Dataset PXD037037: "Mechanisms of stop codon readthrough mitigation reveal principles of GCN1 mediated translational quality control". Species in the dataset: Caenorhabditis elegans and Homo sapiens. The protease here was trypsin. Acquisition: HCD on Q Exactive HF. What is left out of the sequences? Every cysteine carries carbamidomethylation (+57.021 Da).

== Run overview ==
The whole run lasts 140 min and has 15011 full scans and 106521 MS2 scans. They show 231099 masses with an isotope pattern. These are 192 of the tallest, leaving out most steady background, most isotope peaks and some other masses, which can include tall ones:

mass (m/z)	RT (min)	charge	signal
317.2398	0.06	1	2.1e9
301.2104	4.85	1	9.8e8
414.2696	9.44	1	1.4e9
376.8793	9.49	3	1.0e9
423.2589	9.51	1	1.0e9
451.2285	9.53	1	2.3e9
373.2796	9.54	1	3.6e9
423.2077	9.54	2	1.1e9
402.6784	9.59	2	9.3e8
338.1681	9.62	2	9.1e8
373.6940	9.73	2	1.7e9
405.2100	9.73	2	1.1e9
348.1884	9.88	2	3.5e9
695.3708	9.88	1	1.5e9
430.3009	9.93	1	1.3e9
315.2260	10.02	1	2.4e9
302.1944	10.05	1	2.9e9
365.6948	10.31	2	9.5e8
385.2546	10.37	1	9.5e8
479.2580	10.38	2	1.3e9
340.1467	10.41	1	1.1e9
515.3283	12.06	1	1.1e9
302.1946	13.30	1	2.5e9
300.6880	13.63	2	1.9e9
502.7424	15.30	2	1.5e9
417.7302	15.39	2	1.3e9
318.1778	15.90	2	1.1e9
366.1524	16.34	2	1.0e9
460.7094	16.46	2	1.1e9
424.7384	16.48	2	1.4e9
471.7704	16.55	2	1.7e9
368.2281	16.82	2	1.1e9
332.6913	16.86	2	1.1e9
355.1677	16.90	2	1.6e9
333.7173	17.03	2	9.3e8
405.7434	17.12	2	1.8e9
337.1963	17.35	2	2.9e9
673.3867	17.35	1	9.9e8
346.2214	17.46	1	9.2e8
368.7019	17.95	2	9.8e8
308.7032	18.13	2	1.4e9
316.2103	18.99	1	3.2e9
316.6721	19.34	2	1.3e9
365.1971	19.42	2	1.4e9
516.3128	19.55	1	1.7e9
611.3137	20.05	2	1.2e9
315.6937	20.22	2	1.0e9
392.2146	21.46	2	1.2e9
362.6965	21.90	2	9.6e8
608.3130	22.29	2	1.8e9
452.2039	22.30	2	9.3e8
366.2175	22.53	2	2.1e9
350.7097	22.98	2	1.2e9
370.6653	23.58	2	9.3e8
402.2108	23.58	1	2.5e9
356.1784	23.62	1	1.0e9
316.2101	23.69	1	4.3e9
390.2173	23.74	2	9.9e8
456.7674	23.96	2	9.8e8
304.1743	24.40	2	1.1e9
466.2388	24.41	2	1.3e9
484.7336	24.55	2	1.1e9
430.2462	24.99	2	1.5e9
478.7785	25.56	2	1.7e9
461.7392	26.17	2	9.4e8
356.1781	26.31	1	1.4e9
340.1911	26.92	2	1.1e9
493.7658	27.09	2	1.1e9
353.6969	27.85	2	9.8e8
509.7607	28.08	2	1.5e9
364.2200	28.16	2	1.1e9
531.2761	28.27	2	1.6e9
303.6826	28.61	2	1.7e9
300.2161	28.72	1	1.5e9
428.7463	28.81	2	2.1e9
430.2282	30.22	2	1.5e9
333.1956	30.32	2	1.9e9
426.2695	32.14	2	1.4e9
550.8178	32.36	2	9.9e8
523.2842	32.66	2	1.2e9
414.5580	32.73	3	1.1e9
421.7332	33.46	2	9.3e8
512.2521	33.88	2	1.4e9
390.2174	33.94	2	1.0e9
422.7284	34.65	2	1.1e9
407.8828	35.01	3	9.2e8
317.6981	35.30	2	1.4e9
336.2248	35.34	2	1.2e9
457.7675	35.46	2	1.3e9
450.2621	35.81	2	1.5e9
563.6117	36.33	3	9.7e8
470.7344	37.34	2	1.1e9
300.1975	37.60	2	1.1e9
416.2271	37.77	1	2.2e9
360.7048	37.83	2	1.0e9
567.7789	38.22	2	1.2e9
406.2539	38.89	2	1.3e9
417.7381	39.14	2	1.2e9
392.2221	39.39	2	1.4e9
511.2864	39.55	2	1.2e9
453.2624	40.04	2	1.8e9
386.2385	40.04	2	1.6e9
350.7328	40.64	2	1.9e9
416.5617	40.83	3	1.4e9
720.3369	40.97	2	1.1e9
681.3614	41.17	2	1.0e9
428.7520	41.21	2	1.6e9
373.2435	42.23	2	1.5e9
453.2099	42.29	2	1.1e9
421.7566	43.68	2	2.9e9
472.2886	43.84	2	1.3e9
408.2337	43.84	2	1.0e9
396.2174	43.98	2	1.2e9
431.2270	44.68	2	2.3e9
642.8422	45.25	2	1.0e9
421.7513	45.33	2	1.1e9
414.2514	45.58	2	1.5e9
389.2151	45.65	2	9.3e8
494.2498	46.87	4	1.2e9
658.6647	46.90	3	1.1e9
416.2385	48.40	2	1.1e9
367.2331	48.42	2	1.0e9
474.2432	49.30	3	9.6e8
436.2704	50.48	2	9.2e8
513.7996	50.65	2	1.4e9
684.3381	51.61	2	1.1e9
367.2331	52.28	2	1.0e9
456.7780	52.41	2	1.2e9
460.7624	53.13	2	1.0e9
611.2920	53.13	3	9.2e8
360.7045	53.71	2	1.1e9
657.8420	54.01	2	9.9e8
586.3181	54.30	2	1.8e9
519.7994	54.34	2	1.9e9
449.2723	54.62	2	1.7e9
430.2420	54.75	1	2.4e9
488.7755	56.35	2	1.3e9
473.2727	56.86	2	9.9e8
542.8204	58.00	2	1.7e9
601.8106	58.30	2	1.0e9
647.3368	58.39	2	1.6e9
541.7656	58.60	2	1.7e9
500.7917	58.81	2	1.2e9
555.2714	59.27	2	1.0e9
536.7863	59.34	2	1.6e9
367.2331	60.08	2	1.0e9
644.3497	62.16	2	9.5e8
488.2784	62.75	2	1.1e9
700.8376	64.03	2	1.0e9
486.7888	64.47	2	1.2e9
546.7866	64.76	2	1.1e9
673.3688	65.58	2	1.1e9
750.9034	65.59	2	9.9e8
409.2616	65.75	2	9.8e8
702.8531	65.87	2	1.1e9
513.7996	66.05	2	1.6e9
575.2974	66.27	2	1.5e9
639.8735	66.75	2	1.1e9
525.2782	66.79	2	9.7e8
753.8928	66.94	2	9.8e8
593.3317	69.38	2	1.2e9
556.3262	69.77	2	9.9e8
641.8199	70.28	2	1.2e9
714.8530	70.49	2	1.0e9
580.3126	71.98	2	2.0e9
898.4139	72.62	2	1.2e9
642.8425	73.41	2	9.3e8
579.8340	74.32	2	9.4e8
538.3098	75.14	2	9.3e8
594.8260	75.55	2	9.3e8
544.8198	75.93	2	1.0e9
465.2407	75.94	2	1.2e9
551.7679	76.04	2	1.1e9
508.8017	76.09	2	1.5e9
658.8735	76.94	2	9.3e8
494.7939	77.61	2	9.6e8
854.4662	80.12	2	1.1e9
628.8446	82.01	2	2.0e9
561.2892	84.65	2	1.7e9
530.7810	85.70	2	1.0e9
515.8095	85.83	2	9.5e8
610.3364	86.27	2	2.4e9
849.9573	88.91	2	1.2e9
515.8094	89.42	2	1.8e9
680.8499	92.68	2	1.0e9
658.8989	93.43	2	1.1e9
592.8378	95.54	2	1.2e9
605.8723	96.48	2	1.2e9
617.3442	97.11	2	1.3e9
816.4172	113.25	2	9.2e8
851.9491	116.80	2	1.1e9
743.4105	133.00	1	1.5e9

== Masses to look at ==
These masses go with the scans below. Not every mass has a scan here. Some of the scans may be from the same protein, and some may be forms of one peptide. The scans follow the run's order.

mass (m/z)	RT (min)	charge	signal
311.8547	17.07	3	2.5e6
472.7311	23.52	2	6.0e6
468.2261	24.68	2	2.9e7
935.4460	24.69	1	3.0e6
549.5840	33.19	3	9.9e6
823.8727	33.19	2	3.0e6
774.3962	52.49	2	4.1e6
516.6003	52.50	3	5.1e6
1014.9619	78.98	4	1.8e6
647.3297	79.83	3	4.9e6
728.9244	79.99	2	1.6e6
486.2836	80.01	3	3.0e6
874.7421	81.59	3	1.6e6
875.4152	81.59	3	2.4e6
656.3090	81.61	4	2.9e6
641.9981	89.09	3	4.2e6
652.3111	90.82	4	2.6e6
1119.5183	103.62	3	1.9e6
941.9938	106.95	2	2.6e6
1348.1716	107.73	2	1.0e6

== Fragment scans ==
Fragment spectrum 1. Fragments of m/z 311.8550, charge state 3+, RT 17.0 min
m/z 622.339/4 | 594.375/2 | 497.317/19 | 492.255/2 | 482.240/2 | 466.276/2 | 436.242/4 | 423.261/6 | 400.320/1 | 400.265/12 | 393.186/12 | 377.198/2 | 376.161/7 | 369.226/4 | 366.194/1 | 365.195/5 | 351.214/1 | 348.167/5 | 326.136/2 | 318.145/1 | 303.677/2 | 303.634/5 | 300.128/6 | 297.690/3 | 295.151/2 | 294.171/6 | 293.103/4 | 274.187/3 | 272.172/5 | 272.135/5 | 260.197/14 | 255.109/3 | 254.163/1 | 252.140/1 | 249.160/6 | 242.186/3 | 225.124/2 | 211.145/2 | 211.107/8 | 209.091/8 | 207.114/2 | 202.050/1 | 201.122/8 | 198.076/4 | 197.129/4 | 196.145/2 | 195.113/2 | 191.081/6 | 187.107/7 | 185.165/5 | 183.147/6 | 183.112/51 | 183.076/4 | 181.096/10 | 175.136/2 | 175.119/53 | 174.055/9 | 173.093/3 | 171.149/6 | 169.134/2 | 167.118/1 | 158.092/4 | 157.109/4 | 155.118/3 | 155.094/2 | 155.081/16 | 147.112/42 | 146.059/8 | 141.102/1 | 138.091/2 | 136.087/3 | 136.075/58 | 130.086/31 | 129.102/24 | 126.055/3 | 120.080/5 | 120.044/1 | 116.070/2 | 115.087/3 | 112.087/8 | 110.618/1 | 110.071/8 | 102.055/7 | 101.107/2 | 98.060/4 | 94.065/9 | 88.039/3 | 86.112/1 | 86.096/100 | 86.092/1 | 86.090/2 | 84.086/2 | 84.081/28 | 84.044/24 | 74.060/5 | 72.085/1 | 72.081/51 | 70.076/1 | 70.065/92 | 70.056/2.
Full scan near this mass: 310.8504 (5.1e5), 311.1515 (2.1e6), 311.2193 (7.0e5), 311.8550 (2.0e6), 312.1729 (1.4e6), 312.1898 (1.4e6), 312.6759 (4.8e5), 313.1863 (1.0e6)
Ions assigned:
147.112	y1 +K
74.060	y1^2
400.265	y3 +PR
497.317	y4 +P
249.160	y4^2
594.375	y5 +P
297.690	y5^2
129.102	y1-18
130.086	y1-17
209.091	b2-18
102.055	a1
351.214	int PPR
70.065	P immonium
84.044	E-18 immonium
84.081	K-17 immonium
86.096	L/I immonium
101.107	K immonium
112.087	R-17 immonium
Possible identities:
#1 EPLPPPRK [0.85]
#2 another sequence or form [0.15]

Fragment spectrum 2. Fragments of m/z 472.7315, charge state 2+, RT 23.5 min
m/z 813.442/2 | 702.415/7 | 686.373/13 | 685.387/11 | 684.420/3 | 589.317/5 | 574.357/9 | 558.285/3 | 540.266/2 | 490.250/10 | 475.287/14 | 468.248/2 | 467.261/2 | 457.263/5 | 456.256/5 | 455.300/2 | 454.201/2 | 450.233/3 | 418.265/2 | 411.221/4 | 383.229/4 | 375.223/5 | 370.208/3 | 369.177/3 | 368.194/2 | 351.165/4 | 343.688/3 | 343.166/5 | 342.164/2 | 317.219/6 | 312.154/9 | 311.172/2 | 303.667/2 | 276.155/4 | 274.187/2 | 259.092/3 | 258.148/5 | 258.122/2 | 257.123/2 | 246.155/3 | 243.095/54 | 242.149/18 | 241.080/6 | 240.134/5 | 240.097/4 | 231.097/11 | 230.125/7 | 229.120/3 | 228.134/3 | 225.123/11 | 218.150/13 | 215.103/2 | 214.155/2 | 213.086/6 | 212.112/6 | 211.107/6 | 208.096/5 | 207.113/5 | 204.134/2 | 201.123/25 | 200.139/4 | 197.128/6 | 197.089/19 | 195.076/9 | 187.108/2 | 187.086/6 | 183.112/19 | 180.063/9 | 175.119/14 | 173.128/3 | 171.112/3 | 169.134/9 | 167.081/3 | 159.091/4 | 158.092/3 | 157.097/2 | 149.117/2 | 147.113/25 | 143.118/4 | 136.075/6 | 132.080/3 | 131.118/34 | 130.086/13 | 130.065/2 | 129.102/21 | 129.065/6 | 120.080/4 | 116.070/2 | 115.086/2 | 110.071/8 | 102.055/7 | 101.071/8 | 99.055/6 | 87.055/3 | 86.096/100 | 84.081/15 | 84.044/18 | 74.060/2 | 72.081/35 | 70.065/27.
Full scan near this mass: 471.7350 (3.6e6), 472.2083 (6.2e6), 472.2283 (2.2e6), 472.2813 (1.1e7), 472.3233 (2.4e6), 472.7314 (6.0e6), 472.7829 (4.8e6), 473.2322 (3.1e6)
Ions assigned:
147.113	y1 +K
276.155	y2 +E
375.223	y3 +V
490.250	y4 +D
589.317	y5 +V
686.373	y6 +P
343.688	y6^2
259.092	b2 +EE
129.102	y1-18
130.086	y1-17
241.080	b2-18
102.055	a1
231.097	a2
312.154	int PVD
411.221	int PVDV
540.266	int PVDVE
70.065	P immonium
72.081	V immonium
84.044	E-18 immonium
84.081	K-17 immonium
Possible identities:
#1 EEPVDVEK [0.99]
Probably mixed in: LQQVGTVAK [z=2] - y2 218.150, b2 242.149, y3 317.219, b3 370.208, y4 418.265, y5 475.287, y6 574.357, y7 702.415

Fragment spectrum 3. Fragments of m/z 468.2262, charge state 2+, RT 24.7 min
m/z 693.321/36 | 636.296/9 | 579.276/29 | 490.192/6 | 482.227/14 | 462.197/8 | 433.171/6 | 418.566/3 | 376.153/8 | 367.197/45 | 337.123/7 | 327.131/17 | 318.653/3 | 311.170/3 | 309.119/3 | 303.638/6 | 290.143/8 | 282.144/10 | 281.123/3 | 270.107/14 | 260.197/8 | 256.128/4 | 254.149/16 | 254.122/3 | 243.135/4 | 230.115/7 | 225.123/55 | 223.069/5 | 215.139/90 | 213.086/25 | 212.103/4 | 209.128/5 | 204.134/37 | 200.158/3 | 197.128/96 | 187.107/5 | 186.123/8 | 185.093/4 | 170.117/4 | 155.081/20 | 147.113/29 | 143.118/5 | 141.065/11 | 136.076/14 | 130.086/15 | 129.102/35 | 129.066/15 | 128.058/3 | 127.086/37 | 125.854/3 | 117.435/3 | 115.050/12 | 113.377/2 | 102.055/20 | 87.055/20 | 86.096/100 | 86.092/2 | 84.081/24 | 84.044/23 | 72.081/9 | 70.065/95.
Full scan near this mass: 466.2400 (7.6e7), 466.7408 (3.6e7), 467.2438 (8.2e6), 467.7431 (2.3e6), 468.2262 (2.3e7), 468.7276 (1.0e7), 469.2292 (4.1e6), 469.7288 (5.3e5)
Ions assigned:
147.113	y1 +K
204.134	y2 +G
367.197	y3 +Y
482.227	y4 +D
579.276	y5 +P
290.143	y5^2
636.296	y6 +G
318.653	y6^2
693.321	y7 +G
243.135	b2 +EL
129.102	y1-18
130.086	y1-17
186.123	y2-18
187.107	y2-17
225.123	b2-18
282.144	b3-18
102.055	a1
215.139	a2
87.055	int GG-28
115.050	int GG
127.086	int GP-28
155.081	int GP
185.093	int PD-28
212.103	int GGP
213.086	int PD
270.107	int GPD
327.131	int GGPD
376.153	int PDY
433.171	int GPDY
70.065	P immonium
84.044	E-18 immonium
84.081	K-17 immonium
86.096	L/I immonium
136.076	Y immonium
Possible identities:
#1 ELGGPDYGK [0.99]

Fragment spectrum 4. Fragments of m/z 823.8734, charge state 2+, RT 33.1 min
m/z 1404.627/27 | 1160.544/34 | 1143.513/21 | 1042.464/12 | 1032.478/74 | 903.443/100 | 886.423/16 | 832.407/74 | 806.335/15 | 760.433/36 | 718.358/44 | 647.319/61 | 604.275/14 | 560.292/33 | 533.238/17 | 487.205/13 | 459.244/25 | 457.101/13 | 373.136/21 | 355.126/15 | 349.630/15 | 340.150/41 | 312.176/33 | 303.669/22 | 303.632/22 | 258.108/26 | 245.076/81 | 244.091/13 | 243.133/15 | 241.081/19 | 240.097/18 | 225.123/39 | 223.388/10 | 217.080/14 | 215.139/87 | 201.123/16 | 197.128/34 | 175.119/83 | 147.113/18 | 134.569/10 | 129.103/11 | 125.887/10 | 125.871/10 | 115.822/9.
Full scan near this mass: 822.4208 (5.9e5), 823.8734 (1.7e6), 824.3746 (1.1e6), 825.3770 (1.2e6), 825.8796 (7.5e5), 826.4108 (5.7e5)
Ions assigned:
175.119	y1 +R
312.176	y2 +H
459.244	y3 +F
560.292	y4 +T
647.319	y5 +S
718.358	y6 +A
832.407	y7 +N
903.443	y8 +A
1032.478	y9 +E
1160.544	y10 +Q
1404.627	y12 +DE
243.133	b2 +EI
487.205	b4 +DE
886.423	y8-17
1143.513	y10-17
225.123	b2-18
340.150	b3-18
215.139	a2
217.080	int DE-28
240.097	int EQ-18
245.076	int DE
258.108	int EQ
355.126	int DEQ-18
373.136	int DEQ
Possible identities:
#1 EIDEQEANASTFHR [0.99]

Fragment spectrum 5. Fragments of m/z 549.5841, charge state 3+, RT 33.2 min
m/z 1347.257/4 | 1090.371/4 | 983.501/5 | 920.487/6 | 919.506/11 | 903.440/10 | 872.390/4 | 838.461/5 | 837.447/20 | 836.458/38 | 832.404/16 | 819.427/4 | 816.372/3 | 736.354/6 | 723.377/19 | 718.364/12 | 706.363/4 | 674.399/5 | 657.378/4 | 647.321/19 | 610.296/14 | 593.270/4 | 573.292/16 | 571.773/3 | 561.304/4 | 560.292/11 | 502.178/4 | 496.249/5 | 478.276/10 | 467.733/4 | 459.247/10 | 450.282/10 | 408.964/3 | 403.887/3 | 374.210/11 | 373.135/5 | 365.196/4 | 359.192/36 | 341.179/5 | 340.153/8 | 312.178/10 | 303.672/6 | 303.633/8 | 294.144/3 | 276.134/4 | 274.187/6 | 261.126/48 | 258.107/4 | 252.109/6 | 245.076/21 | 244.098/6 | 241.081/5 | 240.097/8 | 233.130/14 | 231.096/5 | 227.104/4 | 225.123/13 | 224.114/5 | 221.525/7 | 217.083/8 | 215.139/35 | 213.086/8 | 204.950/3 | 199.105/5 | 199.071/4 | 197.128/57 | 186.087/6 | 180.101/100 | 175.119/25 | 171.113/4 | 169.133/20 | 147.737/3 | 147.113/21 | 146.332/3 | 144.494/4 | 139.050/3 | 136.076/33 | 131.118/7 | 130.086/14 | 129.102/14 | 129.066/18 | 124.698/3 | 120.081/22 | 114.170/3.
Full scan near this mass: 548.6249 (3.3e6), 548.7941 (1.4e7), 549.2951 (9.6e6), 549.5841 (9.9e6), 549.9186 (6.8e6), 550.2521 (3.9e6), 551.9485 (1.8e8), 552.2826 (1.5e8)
The same neutral mass as scan 4, in a different charge state and at about the same time. Shared peaks include that scan's y1, y2, y3, y4, y5, y6, y7 and y8.
Ions assigned:
175.119	y1 +R
312.178	y2 +H
459.247	y3 +F
560.292	y4 +T
647.321	y5 +S
718.364	y6 +A
832.404	y7 +N
903.440	y8 +A
571.773	y10-18^2
225.123	b2-18
340.153	b3-18
215.139	a2
120.081	F immonium
Possible identities:
#1 EIDEQEANASTFHR [0.99]
Probably mixed in: IM[Oxidation]LLNHPDK [z=2] - y1 147.113, b2 261.126, y3 359.192, b3 374.210, y4 496.249, y5 610.296, y6 723.377, y7 836.458, y8 983.501

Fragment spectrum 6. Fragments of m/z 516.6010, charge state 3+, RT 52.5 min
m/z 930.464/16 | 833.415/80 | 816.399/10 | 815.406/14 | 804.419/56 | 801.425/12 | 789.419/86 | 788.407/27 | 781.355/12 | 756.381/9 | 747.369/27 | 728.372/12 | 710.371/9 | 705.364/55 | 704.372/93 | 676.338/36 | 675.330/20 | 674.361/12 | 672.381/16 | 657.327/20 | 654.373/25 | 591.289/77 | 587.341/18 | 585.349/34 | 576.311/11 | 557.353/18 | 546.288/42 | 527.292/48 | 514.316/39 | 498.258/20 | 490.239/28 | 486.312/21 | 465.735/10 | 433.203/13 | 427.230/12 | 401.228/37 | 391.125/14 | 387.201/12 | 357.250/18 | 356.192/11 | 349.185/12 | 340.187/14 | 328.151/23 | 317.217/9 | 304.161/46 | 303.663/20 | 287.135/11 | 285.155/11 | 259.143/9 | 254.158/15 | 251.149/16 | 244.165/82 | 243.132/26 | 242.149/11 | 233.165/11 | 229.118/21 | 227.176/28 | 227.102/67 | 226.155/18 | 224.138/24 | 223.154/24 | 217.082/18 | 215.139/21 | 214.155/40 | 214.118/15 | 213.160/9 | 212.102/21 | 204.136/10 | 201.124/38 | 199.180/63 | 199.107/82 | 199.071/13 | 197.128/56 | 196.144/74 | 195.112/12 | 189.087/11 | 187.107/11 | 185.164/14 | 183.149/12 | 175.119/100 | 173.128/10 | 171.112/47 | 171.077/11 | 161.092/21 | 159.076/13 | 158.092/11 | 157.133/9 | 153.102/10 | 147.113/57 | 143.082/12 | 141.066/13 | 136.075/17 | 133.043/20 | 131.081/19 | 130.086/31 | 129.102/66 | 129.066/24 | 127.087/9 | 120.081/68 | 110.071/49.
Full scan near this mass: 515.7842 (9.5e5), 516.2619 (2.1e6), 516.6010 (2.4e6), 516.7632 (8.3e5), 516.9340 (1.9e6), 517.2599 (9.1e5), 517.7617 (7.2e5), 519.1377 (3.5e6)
Ions assigned:
147.113	y1 +K
244.165	y2 +P
357.250	y3 +L
587.341	y5 +TE
747.369	y6 +C
254.158	b2 +RP
401.228	b3 +F
514.316	b4 +L
585.349	b5 +A
672.381	b6 +S
801.425	b7 +E
129.102	y1-18
130.086	y1-17
226.155	y2-18
654.373	b6-18
557.353	a5
120.081	F immonium
133.043	C(cam) immonium
Possible identities:
#1 RPFLASECTELPK [0.99]
Probably mixed in: TPELTWER [z=2] - y1 175.119, b2 199.107, y2 304.161, b3 328.151, y3 490.239, y4 591.289, y5 704.372, y6 833.415, y7 930.464

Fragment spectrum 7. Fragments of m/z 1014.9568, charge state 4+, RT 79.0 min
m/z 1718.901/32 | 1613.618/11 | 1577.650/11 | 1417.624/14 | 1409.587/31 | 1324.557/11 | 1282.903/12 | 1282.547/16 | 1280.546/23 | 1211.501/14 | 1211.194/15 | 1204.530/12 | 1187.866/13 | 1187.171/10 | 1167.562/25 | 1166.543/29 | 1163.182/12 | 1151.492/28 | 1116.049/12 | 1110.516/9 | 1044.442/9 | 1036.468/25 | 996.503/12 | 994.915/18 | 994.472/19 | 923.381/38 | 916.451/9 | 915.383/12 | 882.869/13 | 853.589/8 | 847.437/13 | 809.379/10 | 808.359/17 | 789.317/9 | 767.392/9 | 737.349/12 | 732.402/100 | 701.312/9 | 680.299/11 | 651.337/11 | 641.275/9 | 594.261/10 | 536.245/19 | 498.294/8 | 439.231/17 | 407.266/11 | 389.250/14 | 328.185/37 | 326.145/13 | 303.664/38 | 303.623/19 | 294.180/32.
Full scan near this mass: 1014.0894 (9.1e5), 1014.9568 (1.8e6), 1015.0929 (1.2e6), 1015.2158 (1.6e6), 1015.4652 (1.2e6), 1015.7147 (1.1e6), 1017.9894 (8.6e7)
Ions assigned:
389.250	y3 +TLR
651.337	y5 +FD
916.451	y7 +QH
1204.530	y9 +QC
882.869	y14^2
994.915	y16^2 +HS
1044.442	y17^2 +V
1187.171	y31^3
328.185	b3 +VID
498.294	b5 +VA
594.261	y9-17^2
Possible identities:
#1 VIDVAAGSTHCLALTEDSEVHSWGSN[Deamidated]DQCQHFDTLR [0.60]
#2 VIDVAAGSTHCLALTEDSEVHSWGSNDQ[Deamidated]CQHFDTLR [0.05]
#3 another sequence or form [0.35]
These differ only in where the modification sits.

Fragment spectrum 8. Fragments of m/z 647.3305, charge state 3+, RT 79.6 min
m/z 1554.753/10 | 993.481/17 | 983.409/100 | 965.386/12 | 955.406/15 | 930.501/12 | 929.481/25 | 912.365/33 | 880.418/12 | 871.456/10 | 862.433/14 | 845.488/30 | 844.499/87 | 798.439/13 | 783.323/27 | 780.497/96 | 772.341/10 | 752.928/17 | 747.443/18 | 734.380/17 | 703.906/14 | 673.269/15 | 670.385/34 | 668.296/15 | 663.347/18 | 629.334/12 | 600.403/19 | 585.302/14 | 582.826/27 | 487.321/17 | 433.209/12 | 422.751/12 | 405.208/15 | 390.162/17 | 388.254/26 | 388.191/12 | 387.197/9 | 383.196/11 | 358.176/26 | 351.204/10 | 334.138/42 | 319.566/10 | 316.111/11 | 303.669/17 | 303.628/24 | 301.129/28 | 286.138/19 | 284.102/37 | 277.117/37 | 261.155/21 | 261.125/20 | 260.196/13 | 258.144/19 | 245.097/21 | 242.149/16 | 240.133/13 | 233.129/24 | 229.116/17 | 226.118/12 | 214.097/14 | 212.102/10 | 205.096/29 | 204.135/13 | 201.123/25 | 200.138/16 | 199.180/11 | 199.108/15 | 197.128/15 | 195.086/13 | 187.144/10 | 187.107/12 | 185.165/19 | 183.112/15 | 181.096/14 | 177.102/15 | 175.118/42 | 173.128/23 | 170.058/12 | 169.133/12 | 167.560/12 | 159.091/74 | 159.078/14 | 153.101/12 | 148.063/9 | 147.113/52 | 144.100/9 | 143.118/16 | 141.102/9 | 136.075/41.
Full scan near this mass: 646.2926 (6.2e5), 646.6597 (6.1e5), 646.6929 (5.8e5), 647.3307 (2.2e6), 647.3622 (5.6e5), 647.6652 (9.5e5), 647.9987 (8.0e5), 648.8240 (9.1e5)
Ions assigned:
147.113	y1 +K
260.196	y2 +L
388.254	y4 +AG
487.321	y5 +V
600.403	y6 +L
747.443	y7 +M[Oxidation]
844.499	y8 +P
422.751	y8^2
668.296	b7
783.323	b8 +D
912.365	b9 +E
983.409	b10 +A
780.497	y8-64
153.101	b2-18
261.125	b6-18^2
965.386	b10-18
143.118	a2
955.406	a10
242.149	int AGL
316.111	int DEA
358.176	int IPM[Oxidation]
585.302	int PM[Oxidation]LVAG
Possible identities:
#1 LGHGSSEDEAIPM[Oxidation]LVAGLK [0.99]

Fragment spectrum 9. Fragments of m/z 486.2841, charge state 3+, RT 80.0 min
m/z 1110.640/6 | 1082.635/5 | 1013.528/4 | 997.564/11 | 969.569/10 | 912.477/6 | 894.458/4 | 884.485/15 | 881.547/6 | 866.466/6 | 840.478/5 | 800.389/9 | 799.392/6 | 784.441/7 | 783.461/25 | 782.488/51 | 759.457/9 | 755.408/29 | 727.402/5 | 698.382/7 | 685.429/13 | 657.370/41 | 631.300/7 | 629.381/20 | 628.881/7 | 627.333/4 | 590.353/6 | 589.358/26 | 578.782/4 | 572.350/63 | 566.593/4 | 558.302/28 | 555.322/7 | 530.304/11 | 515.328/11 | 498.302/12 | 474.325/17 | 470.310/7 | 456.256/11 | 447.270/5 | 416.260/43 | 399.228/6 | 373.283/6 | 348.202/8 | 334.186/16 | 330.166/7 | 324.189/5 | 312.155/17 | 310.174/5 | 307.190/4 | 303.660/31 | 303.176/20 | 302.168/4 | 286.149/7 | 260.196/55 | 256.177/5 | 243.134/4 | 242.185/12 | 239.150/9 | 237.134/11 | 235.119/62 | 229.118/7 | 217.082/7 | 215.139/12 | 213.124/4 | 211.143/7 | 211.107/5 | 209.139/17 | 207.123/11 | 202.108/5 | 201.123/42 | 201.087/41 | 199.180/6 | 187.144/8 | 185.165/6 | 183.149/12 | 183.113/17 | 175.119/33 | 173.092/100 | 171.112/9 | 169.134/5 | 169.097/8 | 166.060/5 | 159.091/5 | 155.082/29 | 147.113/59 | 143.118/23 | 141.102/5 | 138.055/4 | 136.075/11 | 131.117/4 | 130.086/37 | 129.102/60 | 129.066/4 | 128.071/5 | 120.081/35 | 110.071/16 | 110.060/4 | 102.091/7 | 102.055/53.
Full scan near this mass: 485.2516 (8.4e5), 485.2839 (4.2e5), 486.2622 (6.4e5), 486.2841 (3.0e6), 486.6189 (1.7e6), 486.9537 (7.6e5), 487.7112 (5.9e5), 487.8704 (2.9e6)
Ions assigned:
147.113	y1 +K
260.196	y2 +L
373.283	y3 +I
187.144	y3^2
474.325	y4 +T
589.358	y5 +D
759.457	y7 +GI
628.881	y11^2
201.087	b2 +AE
456.256	b4 +VR
698.382	b6 +LE
755.408	b7 +G
129.102	y1-18
130.086	y1-17
242.185	y2-18
173.092	a2
312.155	int IDT-18
330.166	int IDT
498.302	int EVRL
102.055	E immonium
Possible identities:
#1 AEVRLEGIDTILK [0.99]
Probably mixed in: EVLPHVPLGVIQR [z=3] - y1 175.119, b2 229.118, y2 303.176, y3 416.260, y4 515.328, y5 572.350, y7 782.488

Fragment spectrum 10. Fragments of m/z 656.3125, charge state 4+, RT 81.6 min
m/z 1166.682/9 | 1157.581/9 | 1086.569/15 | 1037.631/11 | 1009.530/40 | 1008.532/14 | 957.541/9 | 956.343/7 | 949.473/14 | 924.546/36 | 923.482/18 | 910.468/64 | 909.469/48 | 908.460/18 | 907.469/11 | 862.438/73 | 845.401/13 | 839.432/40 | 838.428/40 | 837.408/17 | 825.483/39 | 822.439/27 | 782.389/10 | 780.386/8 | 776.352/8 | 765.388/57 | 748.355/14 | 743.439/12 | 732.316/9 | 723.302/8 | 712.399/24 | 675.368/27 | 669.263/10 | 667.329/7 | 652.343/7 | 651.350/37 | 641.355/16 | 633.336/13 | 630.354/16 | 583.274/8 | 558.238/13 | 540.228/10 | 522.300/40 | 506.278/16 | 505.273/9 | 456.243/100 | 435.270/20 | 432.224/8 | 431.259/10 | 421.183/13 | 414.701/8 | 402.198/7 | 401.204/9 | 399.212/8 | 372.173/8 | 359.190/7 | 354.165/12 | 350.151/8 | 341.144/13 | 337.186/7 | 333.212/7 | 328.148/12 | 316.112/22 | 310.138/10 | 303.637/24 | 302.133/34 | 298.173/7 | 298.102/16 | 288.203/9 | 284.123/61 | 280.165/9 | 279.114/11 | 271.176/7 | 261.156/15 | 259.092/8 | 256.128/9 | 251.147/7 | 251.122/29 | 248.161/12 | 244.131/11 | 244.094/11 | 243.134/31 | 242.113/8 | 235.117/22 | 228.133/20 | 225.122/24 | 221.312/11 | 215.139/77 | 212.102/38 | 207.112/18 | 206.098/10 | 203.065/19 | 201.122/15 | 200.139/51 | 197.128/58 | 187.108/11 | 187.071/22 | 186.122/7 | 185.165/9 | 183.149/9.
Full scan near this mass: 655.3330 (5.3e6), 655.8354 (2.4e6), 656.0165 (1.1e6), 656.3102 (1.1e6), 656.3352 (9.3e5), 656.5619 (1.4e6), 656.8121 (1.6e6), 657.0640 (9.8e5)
Ions assigned:
288.203	y2 +LR
435.270	y3 +F
522.300	y4 +S
651.350	y5 +E
765.388	y6 +N
862.438	y7 +P
949.473	y8 +S
652.343	y12^2
907.469	y16^2
780.386	y21^3
187.071	b2 +DA
284.123	b3 +P
421.183	b4 +H
956.343	b9
732.316	b14^2
271.176	y2-17
505.273	y4-17
633.336	y5-18
748.355	y6-17
845.401	y7-17
723.302	b14-18^2
256.128	a3
242.113	int SGP
341.144	int PNE
Possible identities:
#1 DAPHSEGDM[Oxidation]HLLSGPLSPNESFLR [0.99]

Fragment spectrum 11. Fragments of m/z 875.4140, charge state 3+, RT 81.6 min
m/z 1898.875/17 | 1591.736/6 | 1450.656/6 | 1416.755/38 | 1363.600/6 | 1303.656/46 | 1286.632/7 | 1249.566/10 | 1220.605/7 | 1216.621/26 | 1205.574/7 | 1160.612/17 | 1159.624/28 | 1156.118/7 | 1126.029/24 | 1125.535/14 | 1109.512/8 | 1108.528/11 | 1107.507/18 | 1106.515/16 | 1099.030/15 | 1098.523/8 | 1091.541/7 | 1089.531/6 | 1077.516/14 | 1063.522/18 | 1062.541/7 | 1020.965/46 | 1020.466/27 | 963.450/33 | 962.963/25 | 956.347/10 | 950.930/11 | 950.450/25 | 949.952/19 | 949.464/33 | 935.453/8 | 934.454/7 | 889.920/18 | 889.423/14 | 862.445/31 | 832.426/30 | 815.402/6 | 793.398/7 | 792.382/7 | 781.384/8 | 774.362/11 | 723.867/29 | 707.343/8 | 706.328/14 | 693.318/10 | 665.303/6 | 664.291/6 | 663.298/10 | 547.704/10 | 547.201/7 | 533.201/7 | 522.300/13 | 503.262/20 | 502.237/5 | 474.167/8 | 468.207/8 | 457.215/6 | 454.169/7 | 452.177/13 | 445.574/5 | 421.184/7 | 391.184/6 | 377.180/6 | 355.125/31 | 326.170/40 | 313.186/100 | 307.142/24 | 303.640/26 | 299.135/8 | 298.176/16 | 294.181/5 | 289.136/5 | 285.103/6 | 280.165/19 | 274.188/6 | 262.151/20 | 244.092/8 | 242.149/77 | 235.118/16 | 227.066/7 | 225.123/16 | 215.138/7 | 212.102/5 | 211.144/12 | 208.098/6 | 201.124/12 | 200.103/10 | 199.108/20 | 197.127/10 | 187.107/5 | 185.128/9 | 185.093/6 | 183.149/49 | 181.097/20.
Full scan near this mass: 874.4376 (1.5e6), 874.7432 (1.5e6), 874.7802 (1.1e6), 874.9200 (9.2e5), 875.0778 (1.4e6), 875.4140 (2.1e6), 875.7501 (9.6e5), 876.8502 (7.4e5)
Ions assigned:
522.300	y4
326.170	y5^2 +E
862.445	y7 +PN
949.464	y8 +S
1062.541	y9 +L
1159.624	y10 +P
1216.621	y11 +G
1303.656	y12 +S
1416.755	y13 +L
421.184	b4
956.347	b9
547.201	b10^2 +H
1286.632	y12-17
547.704	b10^2 isotope
Possible identities:
#1 DAPHSEGDM[Oxidation]HLLSGPLSPNESFLR at M+2 [0.99]

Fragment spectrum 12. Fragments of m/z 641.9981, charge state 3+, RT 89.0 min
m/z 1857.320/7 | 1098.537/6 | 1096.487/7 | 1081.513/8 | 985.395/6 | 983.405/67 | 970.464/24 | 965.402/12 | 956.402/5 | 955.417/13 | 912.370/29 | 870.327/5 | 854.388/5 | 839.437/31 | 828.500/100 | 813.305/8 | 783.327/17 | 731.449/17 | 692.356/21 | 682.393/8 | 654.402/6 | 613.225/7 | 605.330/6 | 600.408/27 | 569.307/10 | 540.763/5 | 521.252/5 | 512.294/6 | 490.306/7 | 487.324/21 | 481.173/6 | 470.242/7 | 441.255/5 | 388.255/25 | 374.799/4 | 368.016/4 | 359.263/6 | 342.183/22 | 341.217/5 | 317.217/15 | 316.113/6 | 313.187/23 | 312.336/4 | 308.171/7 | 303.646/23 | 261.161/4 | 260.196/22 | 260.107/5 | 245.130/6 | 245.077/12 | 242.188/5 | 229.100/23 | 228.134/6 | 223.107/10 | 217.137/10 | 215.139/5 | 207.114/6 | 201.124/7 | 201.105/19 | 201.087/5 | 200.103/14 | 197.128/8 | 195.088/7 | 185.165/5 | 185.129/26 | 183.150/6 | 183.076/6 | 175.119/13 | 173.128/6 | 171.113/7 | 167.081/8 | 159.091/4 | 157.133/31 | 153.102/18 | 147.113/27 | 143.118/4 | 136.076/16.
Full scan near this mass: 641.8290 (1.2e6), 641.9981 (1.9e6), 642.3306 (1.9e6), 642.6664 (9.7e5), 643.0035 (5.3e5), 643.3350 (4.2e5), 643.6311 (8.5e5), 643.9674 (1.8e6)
Against scan 8, the neutral mass is about 16.00 Da lighter. The peaks in common include scan 8's b8, b9, b10, y1, y2, y4, y5 and y6. Shifted by that mass: that scan's y7 to 731.449, y8 to 828.500.
Ions assigned:
147.113	y1 +K
260.196	y2 +L
317.217	y3 +G
388.255	y4 +A
487.324	y5 +V
600.408	y6 +L
731.449	y7 +M
828.500	y8 +P
171.113	b2 +LG
308.171	b3 +H
783.327	b8
912.370	b9 +E
983.405	b10 +A
1096.487	b11 +I
242.188	y2-18
153.102	b2-18
521.252	b6-18
965.402	b10-18
143.118	a2
157.133	int AI-28
183.076	int EA-18
185.129	int AI
195.088	int GH
201.087	int EA
201.105	int PM-28
217.137	int ML-28
228.134	int VAG
229.100	int PM
245.077	int ED
245.130	int ML
316.113	int DEA
341.217	int LVAG
342.183	int IPM
441.255	int PMLV
569.307	int PMLVAG
Possible identities:
#1 LGHGSSEDEAIPMLVAGLK [0.99]

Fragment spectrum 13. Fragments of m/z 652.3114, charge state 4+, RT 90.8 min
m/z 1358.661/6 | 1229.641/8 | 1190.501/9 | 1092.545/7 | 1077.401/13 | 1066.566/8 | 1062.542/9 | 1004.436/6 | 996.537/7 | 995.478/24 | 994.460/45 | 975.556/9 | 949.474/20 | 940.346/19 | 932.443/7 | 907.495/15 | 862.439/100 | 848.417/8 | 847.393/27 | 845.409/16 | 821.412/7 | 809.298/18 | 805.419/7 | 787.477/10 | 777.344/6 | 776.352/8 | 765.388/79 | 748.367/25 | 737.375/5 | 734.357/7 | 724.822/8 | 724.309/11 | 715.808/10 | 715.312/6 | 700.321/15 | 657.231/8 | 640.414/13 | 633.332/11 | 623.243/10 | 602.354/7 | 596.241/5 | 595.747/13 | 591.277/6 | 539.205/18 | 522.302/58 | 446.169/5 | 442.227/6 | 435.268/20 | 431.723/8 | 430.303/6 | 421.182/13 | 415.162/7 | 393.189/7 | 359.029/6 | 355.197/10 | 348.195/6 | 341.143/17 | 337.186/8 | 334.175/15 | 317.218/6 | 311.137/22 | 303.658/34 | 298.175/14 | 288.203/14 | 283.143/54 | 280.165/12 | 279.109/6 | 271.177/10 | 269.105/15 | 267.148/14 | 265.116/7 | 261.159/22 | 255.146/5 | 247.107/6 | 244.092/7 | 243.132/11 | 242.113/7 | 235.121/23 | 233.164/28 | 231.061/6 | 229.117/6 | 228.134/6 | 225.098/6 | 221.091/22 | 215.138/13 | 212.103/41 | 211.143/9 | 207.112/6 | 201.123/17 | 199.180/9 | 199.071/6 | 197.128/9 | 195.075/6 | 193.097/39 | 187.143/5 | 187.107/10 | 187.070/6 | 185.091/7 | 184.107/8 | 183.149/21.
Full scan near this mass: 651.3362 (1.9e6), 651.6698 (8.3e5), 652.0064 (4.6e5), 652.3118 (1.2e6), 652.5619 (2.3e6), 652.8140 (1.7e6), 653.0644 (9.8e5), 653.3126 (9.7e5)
Against scan 10, the neutral mass is about 16.00 Da lighter. Shared peaks include that scan's b2, b4, y2, y3, y4, y6, y7 and y8. Moved by the same mass, divided by the ion's charge: scan 10's b9 to 940.346, b14^2 to 724.309.
Ions assigned:
288.203	y2 +LR
435.268	y3 +F
522.302	y4 +S
765.388	y6 +NE
862.439	y7 +P
431.723	y7^2
949.474	y8 +S
1062.542	y9 +L
187.070	b2 +DA
421.182	b4 +PH
809.298	b8
940.346	b9 +M
1077.401	b10 +H
539.205	b10^2
595.747	b11^2 +L
724.309	b14^2 +LSG
271.177	y2-17
633.332	y5-18
748.367	y6-17
845.409	y7-17
932.443	y8-17
715.312	b14-18^2
393.189	a4
242.113	int SGP
280.165	int PLS-18
298.175	int PLS
341.143	int PNE
355.197	int LSGP
623.243	int PHSEGD
715.808	b14-18^2 isotope
Possible identities:
#1 DAPHSEGDMHLLSGPLSPNESFLR [0.99]

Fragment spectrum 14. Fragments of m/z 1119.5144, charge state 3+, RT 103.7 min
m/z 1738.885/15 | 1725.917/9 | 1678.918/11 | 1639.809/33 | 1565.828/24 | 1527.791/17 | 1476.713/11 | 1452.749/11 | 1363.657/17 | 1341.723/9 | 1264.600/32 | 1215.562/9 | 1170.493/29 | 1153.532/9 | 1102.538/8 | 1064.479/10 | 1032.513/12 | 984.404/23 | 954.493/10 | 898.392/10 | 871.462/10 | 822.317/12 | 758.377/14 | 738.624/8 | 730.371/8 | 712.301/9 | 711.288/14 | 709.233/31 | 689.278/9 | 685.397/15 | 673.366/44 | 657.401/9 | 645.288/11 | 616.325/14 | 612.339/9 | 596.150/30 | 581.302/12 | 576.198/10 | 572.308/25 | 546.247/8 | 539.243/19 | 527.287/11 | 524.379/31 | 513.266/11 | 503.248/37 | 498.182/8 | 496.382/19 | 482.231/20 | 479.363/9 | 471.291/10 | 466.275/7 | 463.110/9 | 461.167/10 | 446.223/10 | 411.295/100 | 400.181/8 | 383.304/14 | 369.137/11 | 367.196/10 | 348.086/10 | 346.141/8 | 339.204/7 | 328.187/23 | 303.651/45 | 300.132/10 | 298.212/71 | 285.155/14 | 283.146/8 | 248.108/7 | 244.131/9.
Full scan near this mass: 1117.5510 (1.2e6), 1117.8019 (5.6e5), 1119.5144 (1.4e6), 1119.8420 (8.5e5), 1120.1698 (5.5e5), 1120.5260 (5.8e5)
Ions assigned:
367.196	y3 +YGK
482.231	y4 +D
539.243	y5 +G
711.288	y7 +GD
984.404	y9 +SW
1170.493	y10 +W
328.187	b3 +VID
Possible identities:
#1 VIDVACGSGDAQTLAVTENGQVWSWGDGDYGK at M+1 [0.50]
#2 VIDVACGSGDAQTLAVTEN[Deamidated]GQVWSWGDGDYGK [0.10]
#3 another sequence or form [0.40]
Deamidation and a 13C precursor both add about 1 Da.

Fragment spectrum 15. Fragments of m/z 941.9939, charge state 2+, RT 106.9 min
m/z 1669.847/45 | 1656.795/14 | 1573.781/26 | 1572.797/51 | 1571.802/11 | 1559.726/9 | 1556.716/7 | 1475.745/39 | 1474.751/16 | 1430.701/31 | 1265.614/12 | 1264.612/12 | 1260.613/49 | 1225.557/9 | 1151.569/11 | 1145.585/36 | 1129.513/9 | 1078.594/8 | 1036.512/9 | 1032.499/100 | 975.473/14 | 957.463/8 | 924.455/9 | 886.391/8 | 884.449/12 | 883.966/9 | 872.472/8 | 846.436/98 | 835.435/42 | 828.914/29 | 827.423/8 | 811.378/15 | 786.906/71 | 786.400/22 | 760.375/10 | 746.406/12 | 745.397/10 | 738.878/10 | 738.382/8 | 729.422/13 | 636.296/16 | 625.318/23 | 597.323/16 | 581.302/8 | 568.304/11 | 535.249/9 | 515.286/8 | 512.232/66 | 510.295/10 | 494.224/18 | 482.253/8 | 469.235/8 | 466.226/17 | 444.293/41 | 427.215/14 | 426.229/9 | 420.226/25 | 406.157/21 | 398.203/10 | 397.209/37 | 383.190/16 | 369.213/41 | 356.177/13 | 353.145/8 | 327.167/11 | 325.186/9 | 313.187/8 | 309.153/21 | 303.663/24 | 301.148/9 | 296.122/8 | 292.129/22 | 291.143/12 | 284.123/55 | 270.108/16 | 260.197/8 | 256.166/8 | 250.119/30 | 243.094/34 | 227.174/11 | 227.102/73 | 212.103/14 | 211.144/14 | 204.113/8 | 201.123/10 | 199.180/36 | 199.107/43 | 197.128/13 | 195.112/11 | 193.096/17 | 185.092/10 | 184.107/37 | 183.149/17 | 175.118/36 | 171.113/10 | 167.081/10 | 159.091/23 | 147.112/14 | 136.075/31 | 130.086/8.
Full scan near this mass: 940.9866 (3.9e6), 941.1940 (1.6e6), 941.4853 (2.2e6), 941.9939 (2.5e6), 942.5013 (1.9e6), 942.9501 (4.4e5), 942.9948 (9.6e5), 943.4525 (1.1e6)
Ions assigned:
147.112	y1 +K
260.197	y2 +L
420.226	y3 +C
535.249	y4 +D
636.296	y5 +T
846.436	y7 +PL
975.473	y8 +E
1032.499	y9 +G
1145.585	y10 +I
1260.613	y11 +D
1430.701	y13 +GI
1656.795	y15 +PE
828.914	y15^2
227.174	b2 +LI
510.295	b5 +PEG
130.086	y1-17
957.463	y8-18
199.180	a2
284.123	int PEG
397.209	int IPEG
427.215	int PLTD
512.232	int PEGID
625.318	int PEGIDI
Possible identities:
#1 LIPEGIDIGEPLTDCLK [0.99]

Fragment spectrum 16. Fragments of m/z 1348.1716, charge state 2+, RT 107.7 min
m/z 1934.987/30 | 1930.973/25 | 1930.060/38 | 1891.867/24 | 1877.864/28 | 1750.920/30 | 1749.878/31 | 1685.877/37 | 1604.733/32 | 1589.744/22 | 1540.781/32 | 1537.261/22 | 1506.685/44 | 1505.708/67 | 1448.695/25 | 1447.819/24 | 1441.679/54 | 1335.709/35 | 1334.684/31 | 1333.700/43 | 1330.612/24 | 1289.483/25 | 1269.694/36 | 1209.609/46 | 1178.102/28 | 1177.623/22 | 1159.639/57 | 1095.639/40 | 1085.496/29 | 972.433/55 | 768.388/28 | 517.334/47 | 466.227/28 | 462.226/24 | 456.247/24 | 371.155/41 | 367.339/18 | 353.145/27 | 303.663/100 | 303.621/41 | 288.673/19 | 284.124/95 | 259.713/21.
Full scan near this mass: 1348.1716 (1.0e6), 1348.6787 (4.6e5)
Ions assigned:
517.334	y5
1159.639	y11
1333.700	y13 +SS
1749.878	y17
1934.987	y19 +GQ
1209.609	y24^2
1448.695	b14
1095.639	y11-64
Possible identities:
#1 LYPGESIGQTSDISSPELM[Oxidation]GVGSLLK at M+1 [0.90]

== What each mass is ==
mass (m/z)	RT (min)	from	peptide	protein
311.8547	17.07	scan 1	EPLPPPRK	ISY1
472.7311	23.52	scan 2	EEPVDVEK	HERC2 (or a close relative)
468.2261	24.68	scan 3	ELGGPDYGK	ISY1
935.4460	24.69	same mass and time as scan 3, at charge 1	ELGGPDYGK	ISY1
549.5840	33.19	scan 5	EIDEQEANASTFHR	HERC2
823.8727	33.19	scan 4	EIDEQEANASTFHR	HERC2
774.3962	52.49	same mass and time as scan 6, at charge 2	RPFLASECTELPK	ISY1
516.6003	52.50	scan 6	RPFLASECTELPK	ISY1
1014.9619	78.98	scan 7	VIDVAAGSTHCLALTEDSEVHSWGSN[Deamidated]DQCQHFDTLR (uncertain)	HERC2, if the peptide is right
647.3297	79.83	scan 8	LGHGSSEDEAIPM[Oxidation]LVAGLK	HERC2
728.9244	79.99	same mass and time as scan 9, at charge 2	AEVRLEGIDTILK	HERC2 (or a close relative)
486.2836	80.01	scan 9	AEVRLEGIDTILK	HERC2 (or a close relative)
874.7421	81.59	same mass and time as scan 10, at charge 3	DAPHSEGDM[Oxidation]HLLSGPLSPNESFLR	HERC2
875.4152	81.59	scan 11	DAPHSEGDM[Oxidation]HLLSGPLSPNESFLR at M+2	HERC2
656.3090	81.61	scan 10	DAPHSEGDM[Oxidation]HLLSGPLSPNESFLR	HERC2
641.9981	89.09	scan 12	LGHGSSEDEAIPMLVAGLK	HERC2
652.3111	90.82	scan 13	DAPHSEGDMHLLSGPLSPNESFLR	HERC2
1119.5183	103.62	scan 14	VIDVACGSGDAQTLAVTENGQVWSWGDGDYGK at M+1 (only a guess)	HERC2, if the peptide is right
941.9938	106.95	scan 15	LIPEGIDIGEPLTDCLK	HERC2 (or a close relative)
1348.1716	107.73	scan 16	LYPGESIGQTSDISSPELM[Oxidation]GVGSLLK at M+1	HERC2

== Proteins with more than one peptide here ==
- Scans 1, 3 and 6: 3 peptides of Pre-mRNA-splicing factor ISY1 homolog (ISY1, Q9ULR0, Homo sapiens). These scans cover residues 29-41, 93-101 and 139-146 of its 285 residues.
- Scans 2, 4, 5, 8, 9, 10, 11, 12, 13, 15 and 16: 7 peptides of E3 ubiquitin-protein ligase HERC2 (HERC2, O95714, Homo sapiens). These scans cover residues 352-375, 583-601, 970-983, 1065-1090, 1646-1653, 1665-1677 and 1699-1715 of its 4834 residues. 3 of the peptides could also come from a close relative. Scans 7 and 14 may belong here too.